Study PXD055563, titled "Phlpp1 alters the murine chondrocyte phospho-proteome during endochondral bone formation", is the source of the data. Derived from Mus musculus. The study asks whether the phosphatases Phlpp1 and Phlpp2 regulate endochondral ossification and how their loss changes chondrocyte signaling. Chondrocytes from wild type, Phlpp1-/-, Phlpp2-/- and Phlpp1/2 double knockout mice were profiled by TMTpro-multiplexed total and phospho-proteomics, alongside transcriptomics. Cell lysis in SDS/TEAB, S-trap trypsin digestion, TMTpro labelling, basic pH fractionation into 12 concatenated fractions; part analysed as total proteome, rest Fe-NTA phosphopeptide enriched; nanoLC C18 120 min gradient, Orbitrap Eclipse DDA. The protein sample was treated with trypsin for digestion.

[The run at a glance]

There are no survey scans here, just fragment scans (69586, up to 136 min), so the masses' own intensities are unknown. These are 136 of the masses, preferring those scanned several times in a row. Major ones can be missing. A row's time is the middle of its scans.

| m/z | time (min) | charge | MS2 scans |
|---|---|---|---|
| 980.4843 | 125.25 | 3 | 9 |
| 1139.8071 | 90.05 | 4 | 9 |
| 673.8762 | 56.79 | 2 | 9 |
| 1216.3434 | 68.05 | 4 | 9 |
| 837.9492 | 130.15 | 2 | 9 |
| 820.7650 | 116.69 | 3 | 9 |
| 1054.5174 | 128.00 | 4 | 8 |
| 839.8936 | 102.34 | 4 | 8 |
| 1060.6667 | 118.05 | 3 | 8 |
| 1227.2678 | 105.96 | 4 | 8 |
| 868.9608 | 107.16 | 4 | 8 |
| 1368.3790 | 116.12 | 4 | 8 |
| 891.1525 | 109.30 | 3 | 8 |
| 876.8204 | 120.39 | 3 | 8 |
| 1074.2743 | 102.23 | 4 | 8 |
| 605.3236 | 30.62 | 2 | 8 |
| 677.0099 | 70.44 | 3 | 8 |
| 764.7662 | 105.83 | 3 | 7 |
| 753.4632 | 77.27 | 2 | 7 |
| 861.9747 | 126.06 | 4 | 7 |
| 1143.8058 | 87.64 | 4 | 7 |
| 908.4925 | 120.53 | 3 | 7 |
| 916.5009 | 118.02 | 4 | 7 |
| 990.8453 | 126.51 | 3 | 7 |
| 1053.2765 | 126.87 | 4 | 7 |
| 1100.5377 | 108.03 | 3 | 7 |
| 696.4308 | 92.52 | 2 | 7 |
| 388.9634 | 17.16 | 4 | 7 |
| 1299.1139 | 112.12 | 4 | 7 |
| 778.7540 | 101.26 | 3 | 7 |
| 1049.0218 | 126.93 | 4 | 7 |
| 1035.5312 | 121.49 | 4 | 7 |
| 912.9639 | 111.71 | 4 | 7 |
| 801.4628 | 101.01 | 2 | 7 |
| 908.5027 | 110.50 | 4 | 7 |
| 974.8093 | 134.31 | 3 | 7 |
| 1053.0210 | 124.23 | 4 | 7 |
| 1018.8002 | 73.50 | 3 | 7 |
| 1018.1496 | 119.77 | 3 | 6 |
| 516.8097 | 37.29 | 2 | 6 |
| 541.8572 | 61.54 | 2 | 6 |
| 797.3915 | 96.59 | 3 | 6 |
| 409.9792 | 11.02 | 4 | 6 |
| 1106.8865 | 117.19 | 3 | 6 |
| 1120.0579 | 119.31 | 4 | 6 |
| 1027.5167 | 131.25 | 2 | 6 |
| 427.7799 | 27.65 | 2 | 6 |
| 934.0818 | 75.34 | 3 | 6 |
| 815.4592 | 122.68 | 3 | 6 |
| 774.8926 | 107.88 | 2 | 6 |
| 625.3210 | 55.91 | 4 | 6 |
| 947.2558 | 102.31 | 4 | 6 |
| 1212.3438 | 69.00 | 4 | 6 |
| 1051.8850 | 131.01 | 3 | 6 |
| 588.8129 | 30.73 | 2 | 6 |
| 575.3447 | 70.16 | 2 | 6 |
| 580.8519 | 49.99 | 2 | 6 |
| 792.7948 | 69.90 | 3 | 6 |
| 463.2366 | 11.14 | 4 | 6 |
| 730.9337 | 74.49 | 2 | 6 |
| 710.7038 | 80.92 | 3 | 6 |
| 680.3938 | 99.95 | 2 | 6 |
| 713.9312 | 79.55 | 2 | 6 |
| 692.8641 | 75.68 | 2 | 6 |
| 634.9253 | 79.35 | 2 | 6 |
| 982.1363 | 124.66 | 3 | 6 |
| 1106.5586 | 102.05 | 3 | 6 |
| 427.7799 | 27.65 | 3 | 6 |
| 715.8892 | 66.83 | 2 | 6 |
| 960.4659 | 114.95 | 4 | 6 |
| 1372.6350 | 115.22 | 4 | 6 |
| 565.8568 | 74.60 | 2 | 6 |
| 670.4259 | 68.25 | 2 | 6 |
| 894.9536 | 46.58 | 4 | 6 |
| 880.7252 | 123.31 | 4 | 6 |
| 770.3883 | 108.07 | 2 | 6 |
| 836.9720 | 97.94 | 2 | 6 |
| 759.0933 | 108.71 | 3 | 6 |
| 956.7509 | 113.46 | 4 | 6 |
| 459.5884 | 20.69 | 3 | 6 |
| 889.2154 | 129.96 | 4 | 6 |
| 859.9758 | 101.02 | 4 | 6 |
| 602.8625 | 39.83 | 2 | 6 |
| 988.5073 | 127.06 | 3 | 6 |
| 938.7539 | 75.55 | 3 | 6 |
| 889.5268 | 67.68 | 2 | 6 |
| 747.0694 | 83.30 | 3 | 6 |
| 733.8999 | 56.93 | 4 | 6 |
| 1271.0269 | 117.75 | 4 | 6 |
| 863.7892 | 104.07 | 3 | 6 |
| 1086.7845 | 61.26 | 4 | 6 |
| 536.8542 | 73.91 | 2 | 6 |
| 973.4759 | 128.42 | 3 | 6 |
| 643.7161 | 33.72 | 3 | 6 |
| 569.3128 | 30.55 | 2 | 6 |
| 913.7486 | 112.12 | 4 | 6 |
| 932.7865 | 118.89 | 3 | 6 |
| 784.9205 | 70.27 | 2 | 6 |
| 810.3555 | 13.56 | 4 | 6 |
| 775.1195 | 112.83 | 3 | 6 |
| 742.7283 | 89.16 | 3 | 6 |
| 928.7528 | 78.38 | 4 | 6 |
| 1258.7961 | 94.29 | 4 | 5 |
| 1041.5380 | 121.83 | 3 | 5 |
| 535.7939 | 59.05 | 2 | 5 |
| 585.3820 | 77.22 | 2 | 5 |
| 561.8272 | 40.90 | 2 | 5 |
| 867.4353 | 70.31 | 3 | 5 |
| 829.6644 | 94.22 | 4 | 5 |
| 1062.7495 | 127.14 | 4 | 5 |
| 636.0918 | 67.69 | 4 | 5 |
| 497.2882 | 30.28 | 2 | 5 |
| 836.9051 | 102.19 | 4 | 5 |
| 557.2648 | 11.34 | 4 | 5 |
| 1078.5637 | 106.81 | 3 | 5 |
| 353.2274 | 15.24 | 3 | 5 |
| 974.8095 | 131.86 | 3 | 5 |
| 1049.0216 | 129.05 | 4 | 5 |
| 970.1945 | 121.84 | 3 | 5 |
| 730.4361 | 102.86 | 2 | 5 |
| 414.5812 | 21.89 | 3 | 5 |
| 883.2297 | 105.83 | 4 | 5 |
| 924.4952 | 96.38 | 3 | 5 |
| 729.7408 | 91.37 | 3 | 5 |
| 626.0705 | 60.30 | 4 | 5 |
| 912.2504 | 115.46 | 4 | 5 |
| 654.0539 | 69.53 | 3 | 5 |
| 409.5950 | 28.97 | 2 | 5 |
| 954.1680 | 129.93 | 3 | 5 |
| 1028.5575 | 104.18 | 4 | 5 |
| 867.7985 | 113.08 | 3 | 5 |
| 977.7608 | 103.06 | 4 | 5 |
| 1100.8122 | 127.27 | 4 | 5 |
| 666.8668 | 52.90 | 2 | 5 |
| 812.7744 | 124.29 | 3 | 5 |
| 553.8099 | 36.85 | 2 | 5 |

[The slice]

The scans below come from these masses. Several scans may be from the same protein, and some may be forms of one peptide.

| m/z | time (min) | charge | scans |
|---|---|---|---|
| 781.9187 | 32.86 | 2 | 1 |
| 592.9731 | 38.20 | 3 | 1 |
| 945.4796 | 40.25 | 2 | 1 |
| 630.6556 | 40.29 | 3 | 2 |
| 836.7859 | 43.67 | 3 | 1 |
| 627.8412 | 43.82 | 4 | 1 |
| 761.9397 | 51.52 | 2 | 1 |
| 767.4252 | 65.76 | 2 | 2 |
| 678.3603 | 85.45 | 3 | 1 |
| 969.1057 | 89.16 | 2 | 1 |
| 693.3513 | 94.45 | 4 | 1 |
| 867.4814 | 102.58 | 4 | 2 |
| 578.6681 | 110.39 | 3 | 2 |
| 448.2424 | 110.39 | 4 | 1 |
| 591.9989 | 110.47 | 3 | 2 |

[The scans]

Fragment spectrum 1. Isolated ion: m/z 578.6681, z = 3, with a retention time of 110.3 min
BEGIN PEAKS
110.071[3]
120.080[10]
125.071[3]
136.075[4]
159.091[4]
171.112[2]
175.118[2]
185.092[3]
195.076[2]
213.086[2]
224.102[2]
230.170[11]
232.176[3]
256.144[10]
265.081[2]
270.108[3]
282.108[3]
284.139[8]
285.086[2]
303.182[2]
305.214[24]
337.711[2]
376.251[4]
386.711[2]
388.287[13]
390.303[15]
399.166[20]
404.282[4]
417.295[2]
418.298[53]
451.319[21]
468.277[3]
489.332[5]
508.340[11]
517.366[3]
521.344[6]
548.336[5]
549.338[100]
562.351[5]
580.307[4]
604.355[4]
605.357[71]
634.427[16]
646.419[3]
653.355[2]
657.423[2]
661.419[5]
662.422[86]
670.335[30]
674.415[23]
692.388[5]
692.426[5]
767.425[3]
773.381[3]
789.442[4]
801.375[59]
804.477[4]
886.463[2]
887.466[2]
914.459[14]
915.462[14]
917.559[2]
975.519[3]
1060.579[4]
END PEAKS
Peak annotations: 451.319 y1, 508.340 y2, 674.415 y4, 337.711 y4 2+, 789.442 y5, 975.519 y6, 418.298 b1, 549.338 b2, 662.422 b3, 1060.579 b6, 386.711 y5-NH3 2+, 390.303 a1, 521.344 a2, 634.427 a3, 185.092 DP-CO internal, 213.086 DP internal, 224.102 PS[-18.0106]G internal, 256.144 PW-CO internal, 282.108 DPS[-18.0106] internal, 284.139 PW internal, 399.166 PWD internal, 159.091 imm. W, 305.214 intact tag
ID: [+304.2071]-IMLPWDPS[-18.0106]GK[+304.2071] (confidence 85%)
Source protein: Small ribosomal subunit protein uS3 (Rps3, P62908)

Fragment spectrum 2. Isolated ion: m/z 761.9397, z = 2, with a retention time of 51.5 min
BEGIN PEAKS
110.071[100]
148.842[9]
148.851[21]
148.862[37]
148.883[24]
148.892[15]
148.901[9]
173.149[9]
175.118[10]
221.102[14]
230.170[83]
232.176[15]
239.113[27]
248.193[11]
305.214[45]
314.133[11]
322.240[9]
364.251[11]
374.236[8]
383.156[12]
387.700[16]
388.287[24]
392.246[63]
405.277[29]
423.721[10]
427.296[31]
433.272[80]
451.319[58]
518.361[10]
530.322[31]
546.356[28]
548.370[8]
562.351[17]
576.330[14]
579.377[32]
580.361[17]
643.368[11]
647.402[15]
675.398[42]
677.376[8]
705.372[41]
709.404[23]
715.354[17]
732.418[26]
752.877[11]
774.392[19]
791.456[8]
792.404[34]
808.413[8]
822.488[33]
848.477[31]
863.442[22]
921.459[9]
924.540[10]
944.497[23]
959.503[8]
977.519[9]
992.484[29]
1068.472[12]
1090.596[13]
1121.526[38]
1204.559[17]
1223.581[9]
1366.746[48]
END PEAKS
Peak annotations: 451.319 y1, 579.377 y2, 791.456 y4, 848.477 y5, 977.519 y6, 1090.596 y7, 433.272 b1, 546.356 b2, 675.398 b3, 732.418 b4, 944.497 b6, 562.351 y2-NH3, 677.376 y3-NH3, 959.503 y6-H2O, 405.277 a1, 518.361 a2, 647.402 a3, 305.214 intact tag
ID: [+304.2071]-QLEGPDQK[+304.2071] (confidence 99%)
Source protein: Calpastatin (Cast, P51125)

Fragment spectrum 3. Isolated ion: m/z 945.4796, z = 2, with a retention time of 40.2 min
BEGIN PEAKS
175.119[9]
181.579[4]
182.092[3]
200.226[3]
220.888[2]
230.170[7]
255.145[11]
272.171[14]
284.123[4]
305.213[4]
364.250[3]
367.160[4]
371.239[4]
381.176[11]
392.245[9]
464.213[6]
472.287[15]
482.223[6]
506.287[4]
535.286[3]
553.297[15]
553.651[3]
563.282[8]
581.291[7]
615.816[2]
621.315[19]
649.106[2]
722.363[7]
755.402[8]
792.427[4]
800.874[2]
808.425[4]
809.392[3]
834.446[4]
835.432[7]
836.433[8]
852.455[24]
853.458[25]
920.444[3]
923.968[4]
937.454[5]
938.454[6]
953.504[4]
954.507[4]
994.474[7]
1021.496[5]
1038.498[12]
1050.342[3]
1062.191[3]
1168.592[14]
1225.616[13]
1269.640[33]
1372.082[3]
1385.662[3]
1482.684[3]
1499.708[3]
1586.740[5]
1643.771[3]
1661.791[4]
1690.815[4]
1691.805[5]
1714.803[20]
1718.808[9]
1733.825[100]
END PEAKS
Peak annotations: 175.119 y1, 272.171 y2, 371.239 y3, 472.287 y4, 755.402 y7, 852.455 y8, 953.504 y9, 1168.592 y11, 1269.640 y12, 392.245 b1, 506.287 b2, 621.315 b3, 722.363 b4, 809.392 b5, 937.454 b6, 1038.498 b7, 255.145 y2-NH3, 834.446 y8-H2O, 835.432 y8-NH3, 364.250 a1, 284.123 PGE internal, 381.176 PPGE internal, 482.223 PPGET internal, 581.291 PPGETV internal, 305.213 intact tag, 853.458 y8 isotope, 954.507 y9 isotope
ID: [+304.2071]-SNDTSQTPPGETVPR (confidence 99%)
Source protein: Calpastatin (Cast, P51125)

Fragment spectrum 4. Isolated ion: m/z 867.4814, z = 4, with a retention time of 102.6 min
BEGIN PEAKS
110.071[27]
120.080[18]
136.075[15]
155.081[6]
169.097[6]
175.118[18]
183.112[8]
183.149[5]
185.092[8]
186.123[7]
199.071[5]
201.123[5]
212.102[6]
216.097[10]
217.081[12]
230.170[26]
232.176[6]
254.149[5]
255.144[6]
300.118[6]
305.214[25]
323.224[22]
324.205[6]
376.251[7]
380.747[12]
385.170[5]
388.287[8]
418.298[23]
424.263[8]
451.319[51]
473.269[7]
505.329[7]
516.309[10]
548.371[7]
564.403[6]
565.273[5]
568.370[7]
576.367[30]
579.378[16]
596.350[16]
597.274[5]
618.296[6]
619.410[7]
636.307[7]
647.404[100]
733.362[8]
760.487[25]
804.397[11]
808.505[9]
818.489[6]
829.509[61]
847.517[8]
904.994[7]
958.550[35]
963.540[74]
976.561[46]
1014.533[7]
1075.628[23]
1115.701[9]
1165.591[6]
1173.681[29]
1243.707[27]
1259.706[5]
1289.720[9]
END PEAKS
Peak annotations: 451.319 y1, 579.378 y2, 963.540 y6, 1173.681 y8, 904.994 y15 2+, 418.298 b1, 505.329 b2, 576.367 b3, 647.404 b4, 760.487 b5, 847.517 b6, 976.561 b7, 1075.628 b8, 473.269 y6-H2O 2+, 829.509 b6-H2O, 958.550 b7-H2O, 548.371 a3, 619.410 a4, 155.081 PG internal, 169.097 PA internal, 183.112 IS-H2O internal, 185.092 PS internal, 199.071 SE-H2O internal, 201.123 IS internal, 216.097 SQ internal, 217.081 SE internal, 385.170 PGTE internal, 565.273 PSTHAA internal, 110.071 imm. H, 305.214 intact tag
ID: [+304.2071]-LSAAISEVVSQTPAPSTHAAAPLPGTEQK[+304.2071] (confidence 90%)
Source protein: Calpastatin (Cast, P51125)

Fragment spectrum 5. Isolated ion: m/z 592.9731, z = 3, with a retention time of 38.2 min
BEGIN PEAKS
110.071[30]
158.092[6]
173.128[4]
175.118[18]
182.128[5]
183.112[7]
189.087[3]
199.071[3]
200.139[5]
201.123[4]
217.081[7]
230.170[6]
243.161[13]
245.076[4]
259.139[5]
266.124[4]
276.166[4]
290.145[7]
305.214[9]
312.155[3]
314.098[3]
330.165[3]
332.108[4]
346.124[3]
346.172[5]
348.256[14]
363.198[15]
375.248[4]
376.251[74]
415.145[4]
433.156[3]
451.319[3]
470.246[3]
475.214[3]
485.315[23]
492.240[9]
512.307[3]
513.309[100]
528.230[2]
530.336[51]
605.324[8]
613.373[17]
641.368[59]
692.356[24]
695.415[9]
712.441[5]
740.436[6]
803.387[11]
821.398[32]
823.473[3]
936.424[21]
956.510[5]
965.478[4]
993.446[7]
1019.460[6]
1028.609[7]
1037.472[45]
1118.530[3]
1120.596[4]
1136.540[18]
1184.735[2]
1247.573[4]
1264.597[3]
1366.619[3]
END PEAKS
Peak annotations: 175.118 y1, 276.166 y2, 363.198 y3, 492.240 y4, 605.324 y5, 692.356 y6, 821.398 y7, 936.424 y8, 1037.472 y9, 1136.540 y10, 1264.597 y11, 376.251 b1, 513.309 b2, 641.368 b3, 740.436 b4, 956.510 b6, 158.092 y1-NH3, 259.139 y2-NH3, 346.172 y3-NH3, 475.214 y4-NH3, 803.387 y7-H2O, 1019.460 y9-H2O, 1118.530 y10-H2O, 1247.573 y11-NH3, 823.473 b5-H2O, 470.246 b6-NH3 2+, 348.256 a1, 485.315 a2, 613.373 a3, 712.441 a4, 173.128 VT-CO internal, 183.112 VT-H2O internal, 189.087 ST internal, 199.071 TD-H2O internal, 201.123 VT internal, 217.081 TD internal, 245.076 DE internal, 266.124 HQ internal, 312.155 ESL-H2O internal, 314.098 DES-H2O internal, 330.165 ESL internal, 332.108 DES internal, 346.124 TDE internal, 433.156 TDES internal, 110.071 imm. H, 305.214 intact tag
ID: [+304.2071]-AHQVTDESLESTR (confidence 99%)
Source protein: Synaptosomal-associated protein 23 (Snap23, O09044)

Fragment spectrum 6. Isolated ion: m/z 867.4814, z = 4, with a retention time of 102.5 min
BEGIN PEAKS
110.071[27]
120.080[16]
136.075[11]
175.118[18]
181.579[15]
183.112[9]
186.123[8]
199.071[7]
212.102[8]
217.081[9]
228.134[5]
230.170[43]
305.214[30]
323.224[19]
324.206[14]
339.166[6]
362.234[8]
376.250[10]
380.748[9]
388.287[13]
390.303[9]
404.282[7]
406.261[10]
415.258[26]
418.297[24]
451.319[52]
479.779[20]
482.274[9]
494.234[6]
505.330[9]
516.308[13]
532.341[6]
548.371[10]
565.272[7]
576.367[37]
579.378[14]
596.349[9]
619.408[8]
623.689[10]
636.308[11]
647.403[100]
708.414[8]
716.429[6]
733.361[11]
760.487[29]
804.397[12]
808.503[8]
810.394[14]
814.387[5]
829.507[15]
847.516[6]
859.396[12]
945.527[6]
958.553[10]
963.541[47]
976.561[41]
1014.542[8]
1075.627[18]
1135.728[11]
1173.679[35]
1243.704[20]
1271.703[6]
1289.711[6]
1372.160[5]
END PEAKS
The same precursor as scan 4 and at about the same time. Recurring here: scan 4's b5, b6, b7, b8, y1, y2, y6 and y8.
Peak annotations: 451.319 y1, 579.378 y2, 708.414 y3, 963.541 y6, 482.274 y6 2+, 1173.679 y8, 418.297 b1, 505.330 b2, 576.367 b3, 647.403 b4, 760.487 b5, 847.516 b6, 976.561 b7, 1075.627 b8, 945.527 y6-H2O, 829.507 b6-H2O, 958.553 b7-H2O, 390.303 a1, 548.371 a3, 619.408 a4, 199.071 SE-H2O internal, 217.081 SE internal, 494.234 PSTHA internal, 565.272 PSTHAA internal, 110.071 imm. H, 305.214 intact tag
ID: [+304.2071]-LSAAISEVVSQTPAPSTHAAAPLPGTEQK[+304.2071] (confidence 90%)
Source protein: Calpastatin (Cast, P51125)

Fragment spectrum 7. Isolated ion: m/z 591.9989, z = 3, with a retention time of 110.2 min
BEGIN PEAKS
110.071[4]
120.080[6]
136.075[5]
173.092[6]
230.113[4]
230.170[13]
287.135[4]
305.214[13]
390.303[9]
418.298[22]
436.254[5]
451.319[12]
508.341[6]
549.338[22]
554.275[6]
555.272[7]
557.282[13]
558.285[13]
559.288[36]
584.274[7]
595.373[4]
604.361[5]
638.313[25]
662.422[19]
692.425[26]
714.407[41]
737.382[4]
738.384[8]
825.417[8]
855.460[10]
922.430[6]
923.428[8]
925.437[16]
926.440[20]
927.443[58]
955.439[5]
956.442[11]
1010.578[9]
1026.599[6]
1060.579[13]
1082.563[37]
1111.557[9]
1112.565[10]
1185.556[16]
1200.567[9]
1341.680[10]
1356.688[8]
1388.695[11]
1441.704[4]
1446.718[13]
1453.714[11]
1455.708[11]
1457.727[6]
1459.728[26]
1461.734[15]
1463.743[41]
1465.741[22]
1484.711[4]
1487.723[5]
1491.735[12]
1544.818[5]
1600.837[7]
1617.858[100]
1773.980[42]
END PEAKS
Relative to scan 1, the neutral mass is about 39.99 Da heavier. Recurring here: that scan's b1, b2, b3, y1 and y2.
Peak annotations: 451.319 y1, 508.341 y2, 595.373 y3, 692.425 y4, 1112.565 y7, 1356.688 y9, 418.298 b1, 549.338 b2, 662.422 b3, 1082.563 b6, 390.303 a1, 1773.980 precursor, 305.214 intact tag
ID: [+304.2071]-IMLPWDPSGK[+304.2071] and a sodium ion in place of a proton (+21.982 Da), position not fixed by the fragments (confidence 90%)
Source protein: Small ribosomal subunit protein uS3 (Rps3, P62908)

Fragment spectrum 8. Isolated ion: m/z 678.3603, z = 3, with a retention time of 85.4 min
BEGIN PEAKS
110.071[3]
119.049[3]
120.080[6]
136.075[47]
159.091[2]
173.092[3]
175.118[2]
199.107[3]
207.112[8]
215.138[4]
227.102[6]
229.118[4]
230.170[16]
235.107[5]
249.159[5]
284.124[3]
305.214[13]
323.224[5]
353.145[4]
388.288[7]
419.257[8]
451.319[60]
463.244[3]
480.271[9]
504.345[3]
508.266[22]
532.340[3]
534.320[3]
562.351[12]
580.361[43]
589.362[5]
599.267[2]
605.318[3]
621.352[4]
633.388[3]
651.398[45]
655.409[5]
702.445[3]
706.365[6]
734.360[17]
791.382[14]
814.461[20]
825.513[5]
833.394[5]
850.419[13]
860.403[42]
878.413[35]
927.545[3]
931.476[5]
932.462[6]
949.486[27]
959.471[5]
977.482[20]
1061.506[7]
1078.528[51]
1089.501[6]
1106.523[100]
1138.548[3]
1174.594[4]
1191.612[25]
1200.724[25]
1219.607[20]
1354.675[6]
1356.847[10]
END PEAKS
Peak annotations: 451.319 y1, 580.361 y2, 651.398 y3, 814.461 y4, 927.545 y5, 508.266 b4, 605.318 b5, 734.360 b6, 791.382 b7, 878.413 b8, 977.482 b9, 1106.523 b10, 1219.607 b11, 562.351 y2-H2O, 633.388 y3-H2O, 706.365 y10-NH3 2+, 860.403 b8-H2O, 959.471 b9-H2O, 1089.501 b10-NH3, 480.271 a4, 850.419 a8, 949.486 a9, 1078.528 a10, 1191.612 a11, 199.107 PE-CO internal, 207.112 YA-CO internal, 227.102 PE internal, 229.118 VE internal, 235.107 YA internal, 284.124 PEG internal, 599.267 PEGSVE internal, 120.080 imm. F, 136.075 imm. Y, 305.214 intact tag
ID: RFGFPEGSVELYAEK[+304.2071] (confidence 99%)
Source protein: Small ribosomal subunit protein uS3 (Rps3, P62908)

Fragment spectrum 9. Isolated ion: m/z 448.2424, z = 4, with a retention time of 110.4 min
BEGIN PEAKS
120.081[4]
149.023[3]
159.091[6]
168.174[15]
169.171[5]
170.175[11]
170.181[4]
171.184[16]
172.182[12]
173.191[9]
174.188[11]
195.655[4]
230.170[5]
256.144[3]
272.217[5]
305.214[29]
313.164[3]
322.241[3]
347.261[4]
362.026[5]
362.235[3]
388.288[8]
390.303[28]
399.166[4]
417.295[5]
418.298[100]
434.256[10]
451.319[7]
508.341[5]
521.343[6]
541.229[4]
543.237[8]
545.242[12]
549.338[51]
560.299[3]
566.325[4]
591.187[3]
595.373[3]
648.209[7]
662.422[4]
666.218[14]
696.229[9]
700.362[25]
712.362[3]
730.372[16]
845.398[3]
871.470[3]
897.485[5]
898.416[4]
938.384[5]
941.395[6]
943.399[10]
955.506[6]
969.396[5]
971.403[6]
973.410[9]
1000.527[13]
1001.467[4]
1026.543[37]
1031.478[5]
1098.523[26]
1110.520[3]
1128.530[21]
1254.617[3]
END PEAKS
Against scan 7, this peptide measures about 15.97 Da heavier. Recurring here: scan 7's b1, b2, b3, y1, y2 and y3. Shifted by that mass: that scan's b6 to 1098.523, y7 to 1128.530.
Peak annotations: 451.319 y1, 508.341 y2, 595.373 y3, 845.398 y5, 1031.478 y6, 1128.530 y7, 418.298 b1, 549.338 b2, 662.422 b3, 1098.523 b6, 1110.520 y7-H2O, 390.303 a1, 521.343 a2, 159.091 imm. W, 305.214 intact tag
ID: [+304.2071]-IMLPWDPSGK[+304.2071] plus a calcium ion in place of two protons (+37.947 Da), site not determined (confidence 90%)
Source protein: Small ribosomal subunit protein uS3 (Rps3, P62908)

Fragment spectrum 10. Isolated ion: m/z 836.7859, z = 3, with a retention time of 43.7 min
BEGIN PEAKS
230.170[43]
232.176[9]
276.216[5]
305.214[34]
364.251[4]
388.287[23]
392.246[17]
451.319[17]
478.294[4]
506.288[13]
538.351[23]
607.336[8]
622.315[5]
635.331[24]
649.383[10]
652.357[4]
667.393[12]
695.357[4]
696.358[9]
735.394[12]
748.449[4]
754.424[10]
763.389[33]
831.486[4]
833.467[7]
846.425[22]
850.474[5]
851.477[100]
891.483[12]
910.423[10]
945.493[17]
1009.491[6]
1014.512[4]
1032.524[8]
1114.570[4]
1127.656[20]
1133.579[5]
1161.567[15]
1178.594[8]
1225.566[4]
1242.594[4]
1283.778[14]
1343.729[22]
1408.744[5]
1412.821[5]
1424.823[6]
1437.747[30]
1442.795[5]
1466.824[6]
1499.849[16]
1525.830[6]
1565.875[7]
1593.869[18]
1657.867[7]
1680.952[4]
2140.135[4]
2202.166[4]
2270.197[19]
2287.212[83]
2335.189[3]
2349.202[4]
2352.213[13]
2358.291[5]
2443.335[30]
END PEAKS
Peak annotations: 451.319 y1, 538.351 y2, 667.393 y3, 754.424 y4, 851.477 y5, 1283.778 y6, 1412.821 y7, 1499.849 y8, 392.246 b1, 506.288 b2, 635.331 b3, 763.389 b4, 910.423 b5, 1009.491 b6, 1225.566 b8, 1657.867 b9, 649.383 y3-H2O, 833.467 y5-H2O, 846.425 b5-CH4SO, 945.493 b6-CH4SO, 1032.524 b7-CH4SO, 1161.567 b8-CH4SO, 1593.869 b9-CH4SO, 364.251 a1, 478.294 a2, 607.336 a3, 735.394 a4, 748.449 VSEK[+304.2071] internal, 305.214 intact tag
ID: [+304.2071]-SNEQM[+15.9949]VSEK[+304.2071]PSESK[+304.2071] (confidence 99%)
Source protein: Calpastatin (Cast, P51125)

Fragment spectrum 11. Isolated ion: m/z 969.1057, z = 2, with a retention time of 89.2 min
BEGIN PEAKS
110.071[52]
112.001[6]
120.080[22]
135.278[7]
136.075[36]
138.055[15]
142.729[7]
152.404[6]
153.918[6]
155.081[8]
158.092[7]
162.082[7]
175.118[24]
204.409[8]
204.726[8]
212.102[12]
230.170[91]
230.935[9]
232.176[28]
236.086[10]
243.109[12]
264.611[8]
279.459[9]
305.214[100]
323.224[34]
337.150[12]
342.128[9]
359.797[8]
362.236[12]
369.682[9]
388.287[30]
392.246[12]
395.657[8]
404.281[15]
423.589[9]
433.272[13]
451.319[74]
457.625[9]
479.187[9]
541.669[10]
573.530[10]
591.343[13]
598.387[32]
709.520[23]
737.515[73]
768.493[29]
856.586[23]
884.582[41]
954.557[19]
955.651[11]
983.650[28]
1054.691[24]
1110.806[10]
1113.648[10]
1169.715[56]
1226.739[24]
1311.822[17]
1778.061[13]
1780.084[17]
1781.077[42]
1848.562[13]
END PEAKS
Peak annotations: 451.319 y1, 598.387 y2, 768.493 y4, 954.557 y6, 737.515 b1, 884.582 b2, 983.650 b3, 1054.691 b4, 1169.715 b5, 1226.739 b6, 709.520 a1, 856.586 a2, 955.651 a3, 120.080 imm. F, 305.214 intact tag
ID: [+304.2071]-K[+304.2071]FVADGIFK[+304.2071] (confidence 99%)
Source protein: Small ribosomal subunit protein uS3 (Rps3, P62908)

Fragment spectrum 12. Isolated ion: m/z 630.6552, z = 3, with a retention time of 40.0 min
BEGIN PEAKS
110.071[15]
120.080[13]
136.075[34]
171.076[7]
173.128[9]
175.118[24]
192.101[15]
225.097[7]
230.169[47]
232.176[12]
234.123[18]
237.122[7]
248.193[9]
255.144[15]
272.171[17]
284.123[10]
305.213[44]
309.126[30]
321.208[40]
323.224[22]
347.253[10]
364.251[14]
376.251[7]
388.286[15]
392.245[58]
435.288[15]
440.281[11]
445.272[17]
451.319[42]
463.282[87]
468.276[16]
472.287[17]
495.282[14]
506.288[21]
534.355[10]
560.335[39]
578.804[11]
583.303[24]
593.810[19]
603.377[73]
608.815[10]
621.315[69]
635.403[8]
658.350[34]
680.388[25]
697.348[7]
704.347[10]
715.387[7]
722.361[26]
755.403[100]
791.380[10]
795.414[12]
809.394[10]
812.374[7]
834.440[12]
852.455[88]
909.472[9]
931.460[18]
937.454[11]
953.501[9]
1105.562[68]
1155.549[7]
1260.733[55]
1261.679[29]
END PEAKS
Same neutral mass as scan 3, at another charge and at about the same time. The peaks in common include scan 3's b5, b6, y1, y2, y4, y7, y8 and y9.
Peak annotations: 175.118 y1, 272.171 y2, 472.287 y4, 658.350 y6, 755.403 y7, 852.455 y8, 953.501 y9, 392.245 b1, 506.288 b2, 621.315 b3, 722.361 b4, 809.394 b5, 937.454 b6, 255.144 y2-NH3, 834.440 y8-H2O, 704.347 b4-H2O, 791.380 b5-H2O, 364.251 a1, 284.123 PGE internal, 305.213 intact tag
ID: [+304.2071]-SNDTSQTPPGETVPR (confidence 99%)
Source protein: Calpastatin (Cast, P51125)

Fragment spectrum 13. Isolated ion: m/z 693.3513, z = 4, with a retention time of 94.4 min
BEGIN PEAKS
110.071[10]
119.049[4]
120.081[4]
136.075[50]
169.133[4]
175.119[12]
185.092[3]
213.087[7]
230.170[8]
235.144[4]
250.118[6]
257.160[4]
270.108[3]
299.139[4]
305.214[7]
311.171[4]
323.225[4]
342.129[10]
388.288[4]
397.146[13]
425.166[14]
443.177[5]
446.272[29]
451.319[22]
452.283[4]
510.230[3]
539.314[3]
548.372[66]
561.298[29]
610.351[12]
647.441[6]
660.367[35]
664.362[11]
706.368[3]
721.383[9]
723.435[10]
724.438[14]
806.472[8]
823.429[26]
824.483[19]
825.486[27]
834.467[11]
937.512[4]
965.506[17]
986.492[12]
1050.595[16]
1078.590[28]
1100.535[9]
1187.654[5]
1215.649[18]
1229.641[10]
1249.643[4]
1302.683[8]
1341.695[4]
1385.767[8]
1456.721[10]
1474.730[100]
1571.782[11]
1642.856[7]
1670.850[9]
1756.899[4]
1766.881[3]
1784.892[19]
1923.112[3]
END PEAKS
Peak annotations: 175.119 y1, 446.272 y4, 561.298 y5, 660.367 y6, 823.429 y7, 986.492 y8, 1100.535 y9, 452.283 b1, 965.506 b6, 1078.590 b7, 1215.649 b8, 1302.683 b9, 1474.730 b11, 1571.782 b12, 1670.850 b13, 1784.892 b14, 257.160 y2-NH3, 1341.695 b10-H2O, 1456.721 b11-H2O, 1766.881 b14-H2O, 937.512 a6, 1050.595 a7, 1187.654 a8, 1642.856 a13, 1756.899 a14, 185.092 DP-CO internal, 213.087 DP internal, 270.108 GDP internal, 311.171 PVN internal, 397.146 HSGD internal, 110.071 imm. H, 120.081 imm. F, 136.075 imm. Y, 305.214 intact tag
ID: [+304.2071]-FVD[-18.0106]GLM[+15.9949]IHSGDPVNYYVDTAVR (confidence 85%)
Source protein: Small ribosomal subunit protein uS3 (Rps3, P62908)

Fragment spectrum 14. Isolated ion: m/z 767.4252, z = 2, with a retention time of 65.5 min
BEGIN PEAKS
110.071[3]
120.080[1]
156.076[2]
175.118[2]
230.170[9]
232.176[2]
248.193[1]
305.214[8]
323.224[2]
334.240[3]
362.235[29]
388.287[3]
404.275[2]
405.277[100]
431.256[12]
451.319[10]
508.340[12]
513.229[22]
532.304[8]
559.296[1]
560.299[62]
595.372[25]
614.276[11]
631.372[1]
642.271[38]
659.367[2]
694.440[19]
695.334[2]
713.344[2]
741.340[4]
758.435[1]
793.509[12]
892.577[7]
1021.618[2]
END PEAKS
Peak annotations: 451.319 y1, 508.340 y2, 595.372 y3, 694.440 y4, 793.509 y5, 892.577 y6, 1021.618 y7, 362.235 b1, 513.229 b2, 642.271 b3, 741.340 b4, 334.240 a1, 614.276 a3, 713.344 a4, 305.214 intact tag
ID: [+304.2071]-GC[+47.9847]EVVVSGK[+304.2071] (confidence 90%)
Source protein: Small ribosomal subunit protein uS3 (Rps3, P62908)

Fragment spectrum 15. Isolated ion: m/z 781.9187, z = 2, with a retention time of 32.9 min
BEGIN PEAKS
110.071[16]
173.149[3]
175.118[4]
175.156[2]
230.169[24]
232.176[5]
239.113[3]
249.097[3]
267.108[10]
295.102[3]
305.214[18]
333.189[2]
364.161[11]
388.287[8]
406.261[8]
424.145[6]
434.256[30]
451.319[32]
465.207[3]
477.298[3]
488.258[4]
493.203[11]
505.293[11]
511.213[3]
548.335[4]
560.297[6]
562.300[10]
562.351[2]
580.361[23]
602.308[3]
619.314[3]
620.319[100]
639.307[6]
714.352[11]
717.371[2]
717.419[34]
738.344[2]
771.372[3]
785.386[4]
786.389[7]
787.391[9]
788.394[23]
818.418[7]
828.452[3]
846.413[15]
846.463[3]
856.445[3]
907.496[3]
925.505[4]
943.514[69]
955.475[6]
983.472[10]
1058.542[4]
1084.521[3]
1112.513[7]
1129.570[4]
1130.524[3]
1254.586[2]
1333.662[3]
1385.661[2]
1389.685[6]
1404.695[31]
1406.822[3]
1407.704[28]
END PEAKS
Peak annotations: 451.319 y1, 580.361 y2, 717.419 y3, 846.463 y4, 943.514 y5, 1058.542 y6, 1129.570 y7, 434.256 b1, 505.293 b2, 620.319 b3, 717.371 b4, 846.413 b5, 983.472 b6, 1112.513 b7, 562.351 y2-H2O, 828.452 y4-H2O, 925.505 y5-H2O, 602.308 b3-H2O, 406.261 a1, 477.298 a2, 818.418 a5, 955.475 a6, 1084.521 a7, 239.113 EH-CO internal, 249.097 EH-H2O internal, 267.108 EH internal, 364.161 PEH internal, 493.203 PEHE internal, 110.071 imm. H, 305.214 intact tag
ID: [+304.2071]-EADPEHEK[+304.2071] (confidence 99%)
Source protein: Calpastatin (Cast, P51125)

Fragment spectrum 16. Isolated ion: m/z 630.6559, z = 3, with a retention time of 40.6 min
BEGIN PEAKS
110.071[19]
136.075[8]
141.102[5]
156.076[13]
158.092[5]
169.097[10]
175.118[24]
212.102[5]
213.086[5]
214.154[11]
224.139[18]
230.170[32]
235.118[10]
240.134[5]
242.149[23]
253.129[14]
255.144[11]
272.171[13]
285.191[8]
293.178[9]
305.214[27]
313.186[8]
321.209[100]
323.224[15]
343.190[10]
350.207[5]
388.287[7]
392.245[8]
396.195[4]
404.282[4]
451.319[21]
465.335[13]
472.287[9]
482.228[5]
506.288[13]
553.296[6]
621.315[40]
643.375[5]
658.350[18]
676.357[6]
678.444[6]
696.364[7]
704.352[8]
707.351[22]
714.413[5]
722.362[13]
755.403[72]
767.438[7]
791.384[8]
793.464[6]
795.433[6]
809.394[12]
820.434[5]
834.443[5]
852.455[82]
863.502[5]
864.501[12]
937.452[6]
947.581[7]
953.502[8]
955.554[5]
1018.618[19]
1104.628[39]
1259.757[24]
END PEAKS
Same neutral mass as scan 3, at another charge and at about the same time. The peaks in common include that scan's b5, b6, y1, y2, y4, y7, y8 and y9.
Peak annotations: 175.118 y1, 272.171 y2, 472.287 y4, 658.350 y6, 755.403 y7, 852.455 y8, 953.502 y9, 392.245 b1, 506.288 b2, 621.315 b3, 722.362 b4, 809.394 b5, 937.452 b6, 158.092 y1-NH3, 255.144 y2-NH3, 834.443 y8-H2O, 704.352 b4-H2O, 791.384 b5-H2O, 305.214 intact tag
ID: [+304.2071]-SNDTSQTPPGETVPR (confidence 99%)
Source protein: Calpastatin (Cast, P51125)

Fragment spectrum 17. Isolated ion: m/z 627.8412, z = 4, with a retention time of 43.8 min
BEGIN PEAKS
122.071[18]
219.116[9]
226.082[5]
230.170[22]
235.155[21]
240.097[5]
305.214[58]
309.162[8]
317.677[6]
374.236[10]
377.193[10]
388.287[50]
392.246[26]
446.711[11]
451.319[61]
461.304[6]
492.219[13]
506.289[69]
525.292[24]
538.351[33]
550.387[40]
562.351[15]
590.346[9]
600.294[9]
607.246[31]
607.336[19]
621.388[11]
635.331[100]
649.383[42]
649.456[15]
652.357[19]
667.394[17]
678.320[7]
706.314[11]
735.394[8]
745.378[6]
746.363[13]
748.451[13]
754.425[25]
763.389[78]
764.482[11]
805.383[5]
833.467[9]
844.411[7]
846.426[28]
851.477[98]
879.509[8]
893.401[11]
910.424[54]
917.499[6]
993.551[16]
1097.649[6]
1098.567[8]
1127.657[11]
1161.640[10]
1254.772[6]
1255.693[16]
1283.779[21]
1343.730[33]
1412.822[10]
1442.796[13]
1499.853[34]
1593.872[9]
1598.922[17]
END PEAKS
Same neutral mass as scan 10, in a different charge state and at about the same time. Recurring here: that scan's y1, y2, y3, y4, y5, y6, y7 and y8.
Peak annotations: 451.319 y1, 538.351 y2, 667.394 y3, 754.425 y4, 851.477 y5, 1283.779 y6, 1412.822 y7, 1499.853 y8, 1598.922 y9, 392.246 b1, 506.289 b2, 635.331 b3, 763.389 b4, 910.424 b5, 649.383 y3-H2O, 833.467 y5-H2O, 745.378 b4-H2O, 746.363 b4-NH3, 846.426 b5-CH4SO, 893.401 b5-NH3, 1593.872 b9-CH4SO, 607.336 a3, 735.394 a4, 562.351 EK[+304.2071] internal, 748.451 VSEK[+304.2071] internal, 305.214 intact tag
ID: [+304.2071]-SNEQM[+15.9949]VSEK[+304.2071]PSESK[+304.2071] (confidence 99%)
Source protein: Calpastatin (Cast, P51125)

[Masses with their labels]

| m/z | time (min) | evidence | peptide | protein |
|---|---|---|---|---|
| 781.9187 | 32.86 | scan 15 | [+304.2071]-EADPEHEK[+304.2071] | Cast |
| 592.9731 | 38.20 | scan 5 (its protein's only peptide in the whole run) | [+304.2071]-AHQVTDESLESTR | Snap23 (rests on one peptide) |
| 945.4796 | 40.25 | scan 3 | [+304.2071]-SNDTSQTPPGETVPR | Cast |
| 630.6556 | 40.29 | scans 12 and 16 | [+304.2071]-SNDTSQTPPGETVPR | Cast |
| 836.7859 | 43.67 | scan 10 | [+304.2071]-SNEQM[+15.9949]VSEK[+304.2071]PSESK[+304.2071] | Cast |
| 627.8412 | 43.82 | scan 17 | [+304.2071]-SNEQM[+15.9949]VSEK[+304.2071]PSESK[+304.2071] | Cast |
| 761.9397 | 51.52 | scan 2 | [+304.2071]-QLEGPDQK[+304.2071] | Cast |
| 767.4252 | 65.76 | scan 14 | [+304.2071]-GC[+47.9847]EVVVSGK[+304.2071] | Rps3 |
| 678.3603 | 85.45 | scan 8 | RFGFPEGSVELYAEK[+304.2071] | Rps3 |
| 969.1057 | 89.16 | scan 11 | [+304.2071]-K[+304.2071]FVADGIFK[+304.2071] | Rps3 |
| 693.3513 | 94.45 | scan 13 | [+304.2071]-FVD[-18.0106]GLM[+15.9949]IHSGDPVNYYVDTAVR | Rps3 |
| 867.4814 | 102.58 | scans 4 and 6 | [+304.2071]-LSAAISEVVSQTPAPSTHAAAPLPGTEQK[+304.2071] | Cast |
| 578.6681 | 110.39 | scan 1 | [+304.2071]-IMLPWDPS[-18.0106]GK[+304.2071] | Rps3 |
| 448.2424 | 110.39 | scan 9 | [+304.2071]-IMLPWDPSGK[+304.2071] with a calcium ion in place of two protons (+37.947 Da); the site is not settled | Rps3 |
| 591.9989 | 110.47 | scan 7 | [+304.2071]-IMLPWDPSGK[+304.2071] and a sodium ion in place of a proton (+21.982 Da), position not fixed by the fragments | Rps3 |

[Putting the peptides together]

- Scans 1, 7, 8, 9, 11, 13 and 14: 5 peptides of Small ribosomal subunit protein uS3 (Rps3, P62908). These scans cover residues 10-18, 76-90, 133-141, 152-173 and 188-197 of its 243 residues.
- Scans 2, 3, 4, 6, 10, 12, 15, 16 and 17: 5 peptides of Calpastatin (Cast, P51125). These scans cover residues 97-104, 165-178, 473-487, 523-530 and 613-641 of its 788 residues.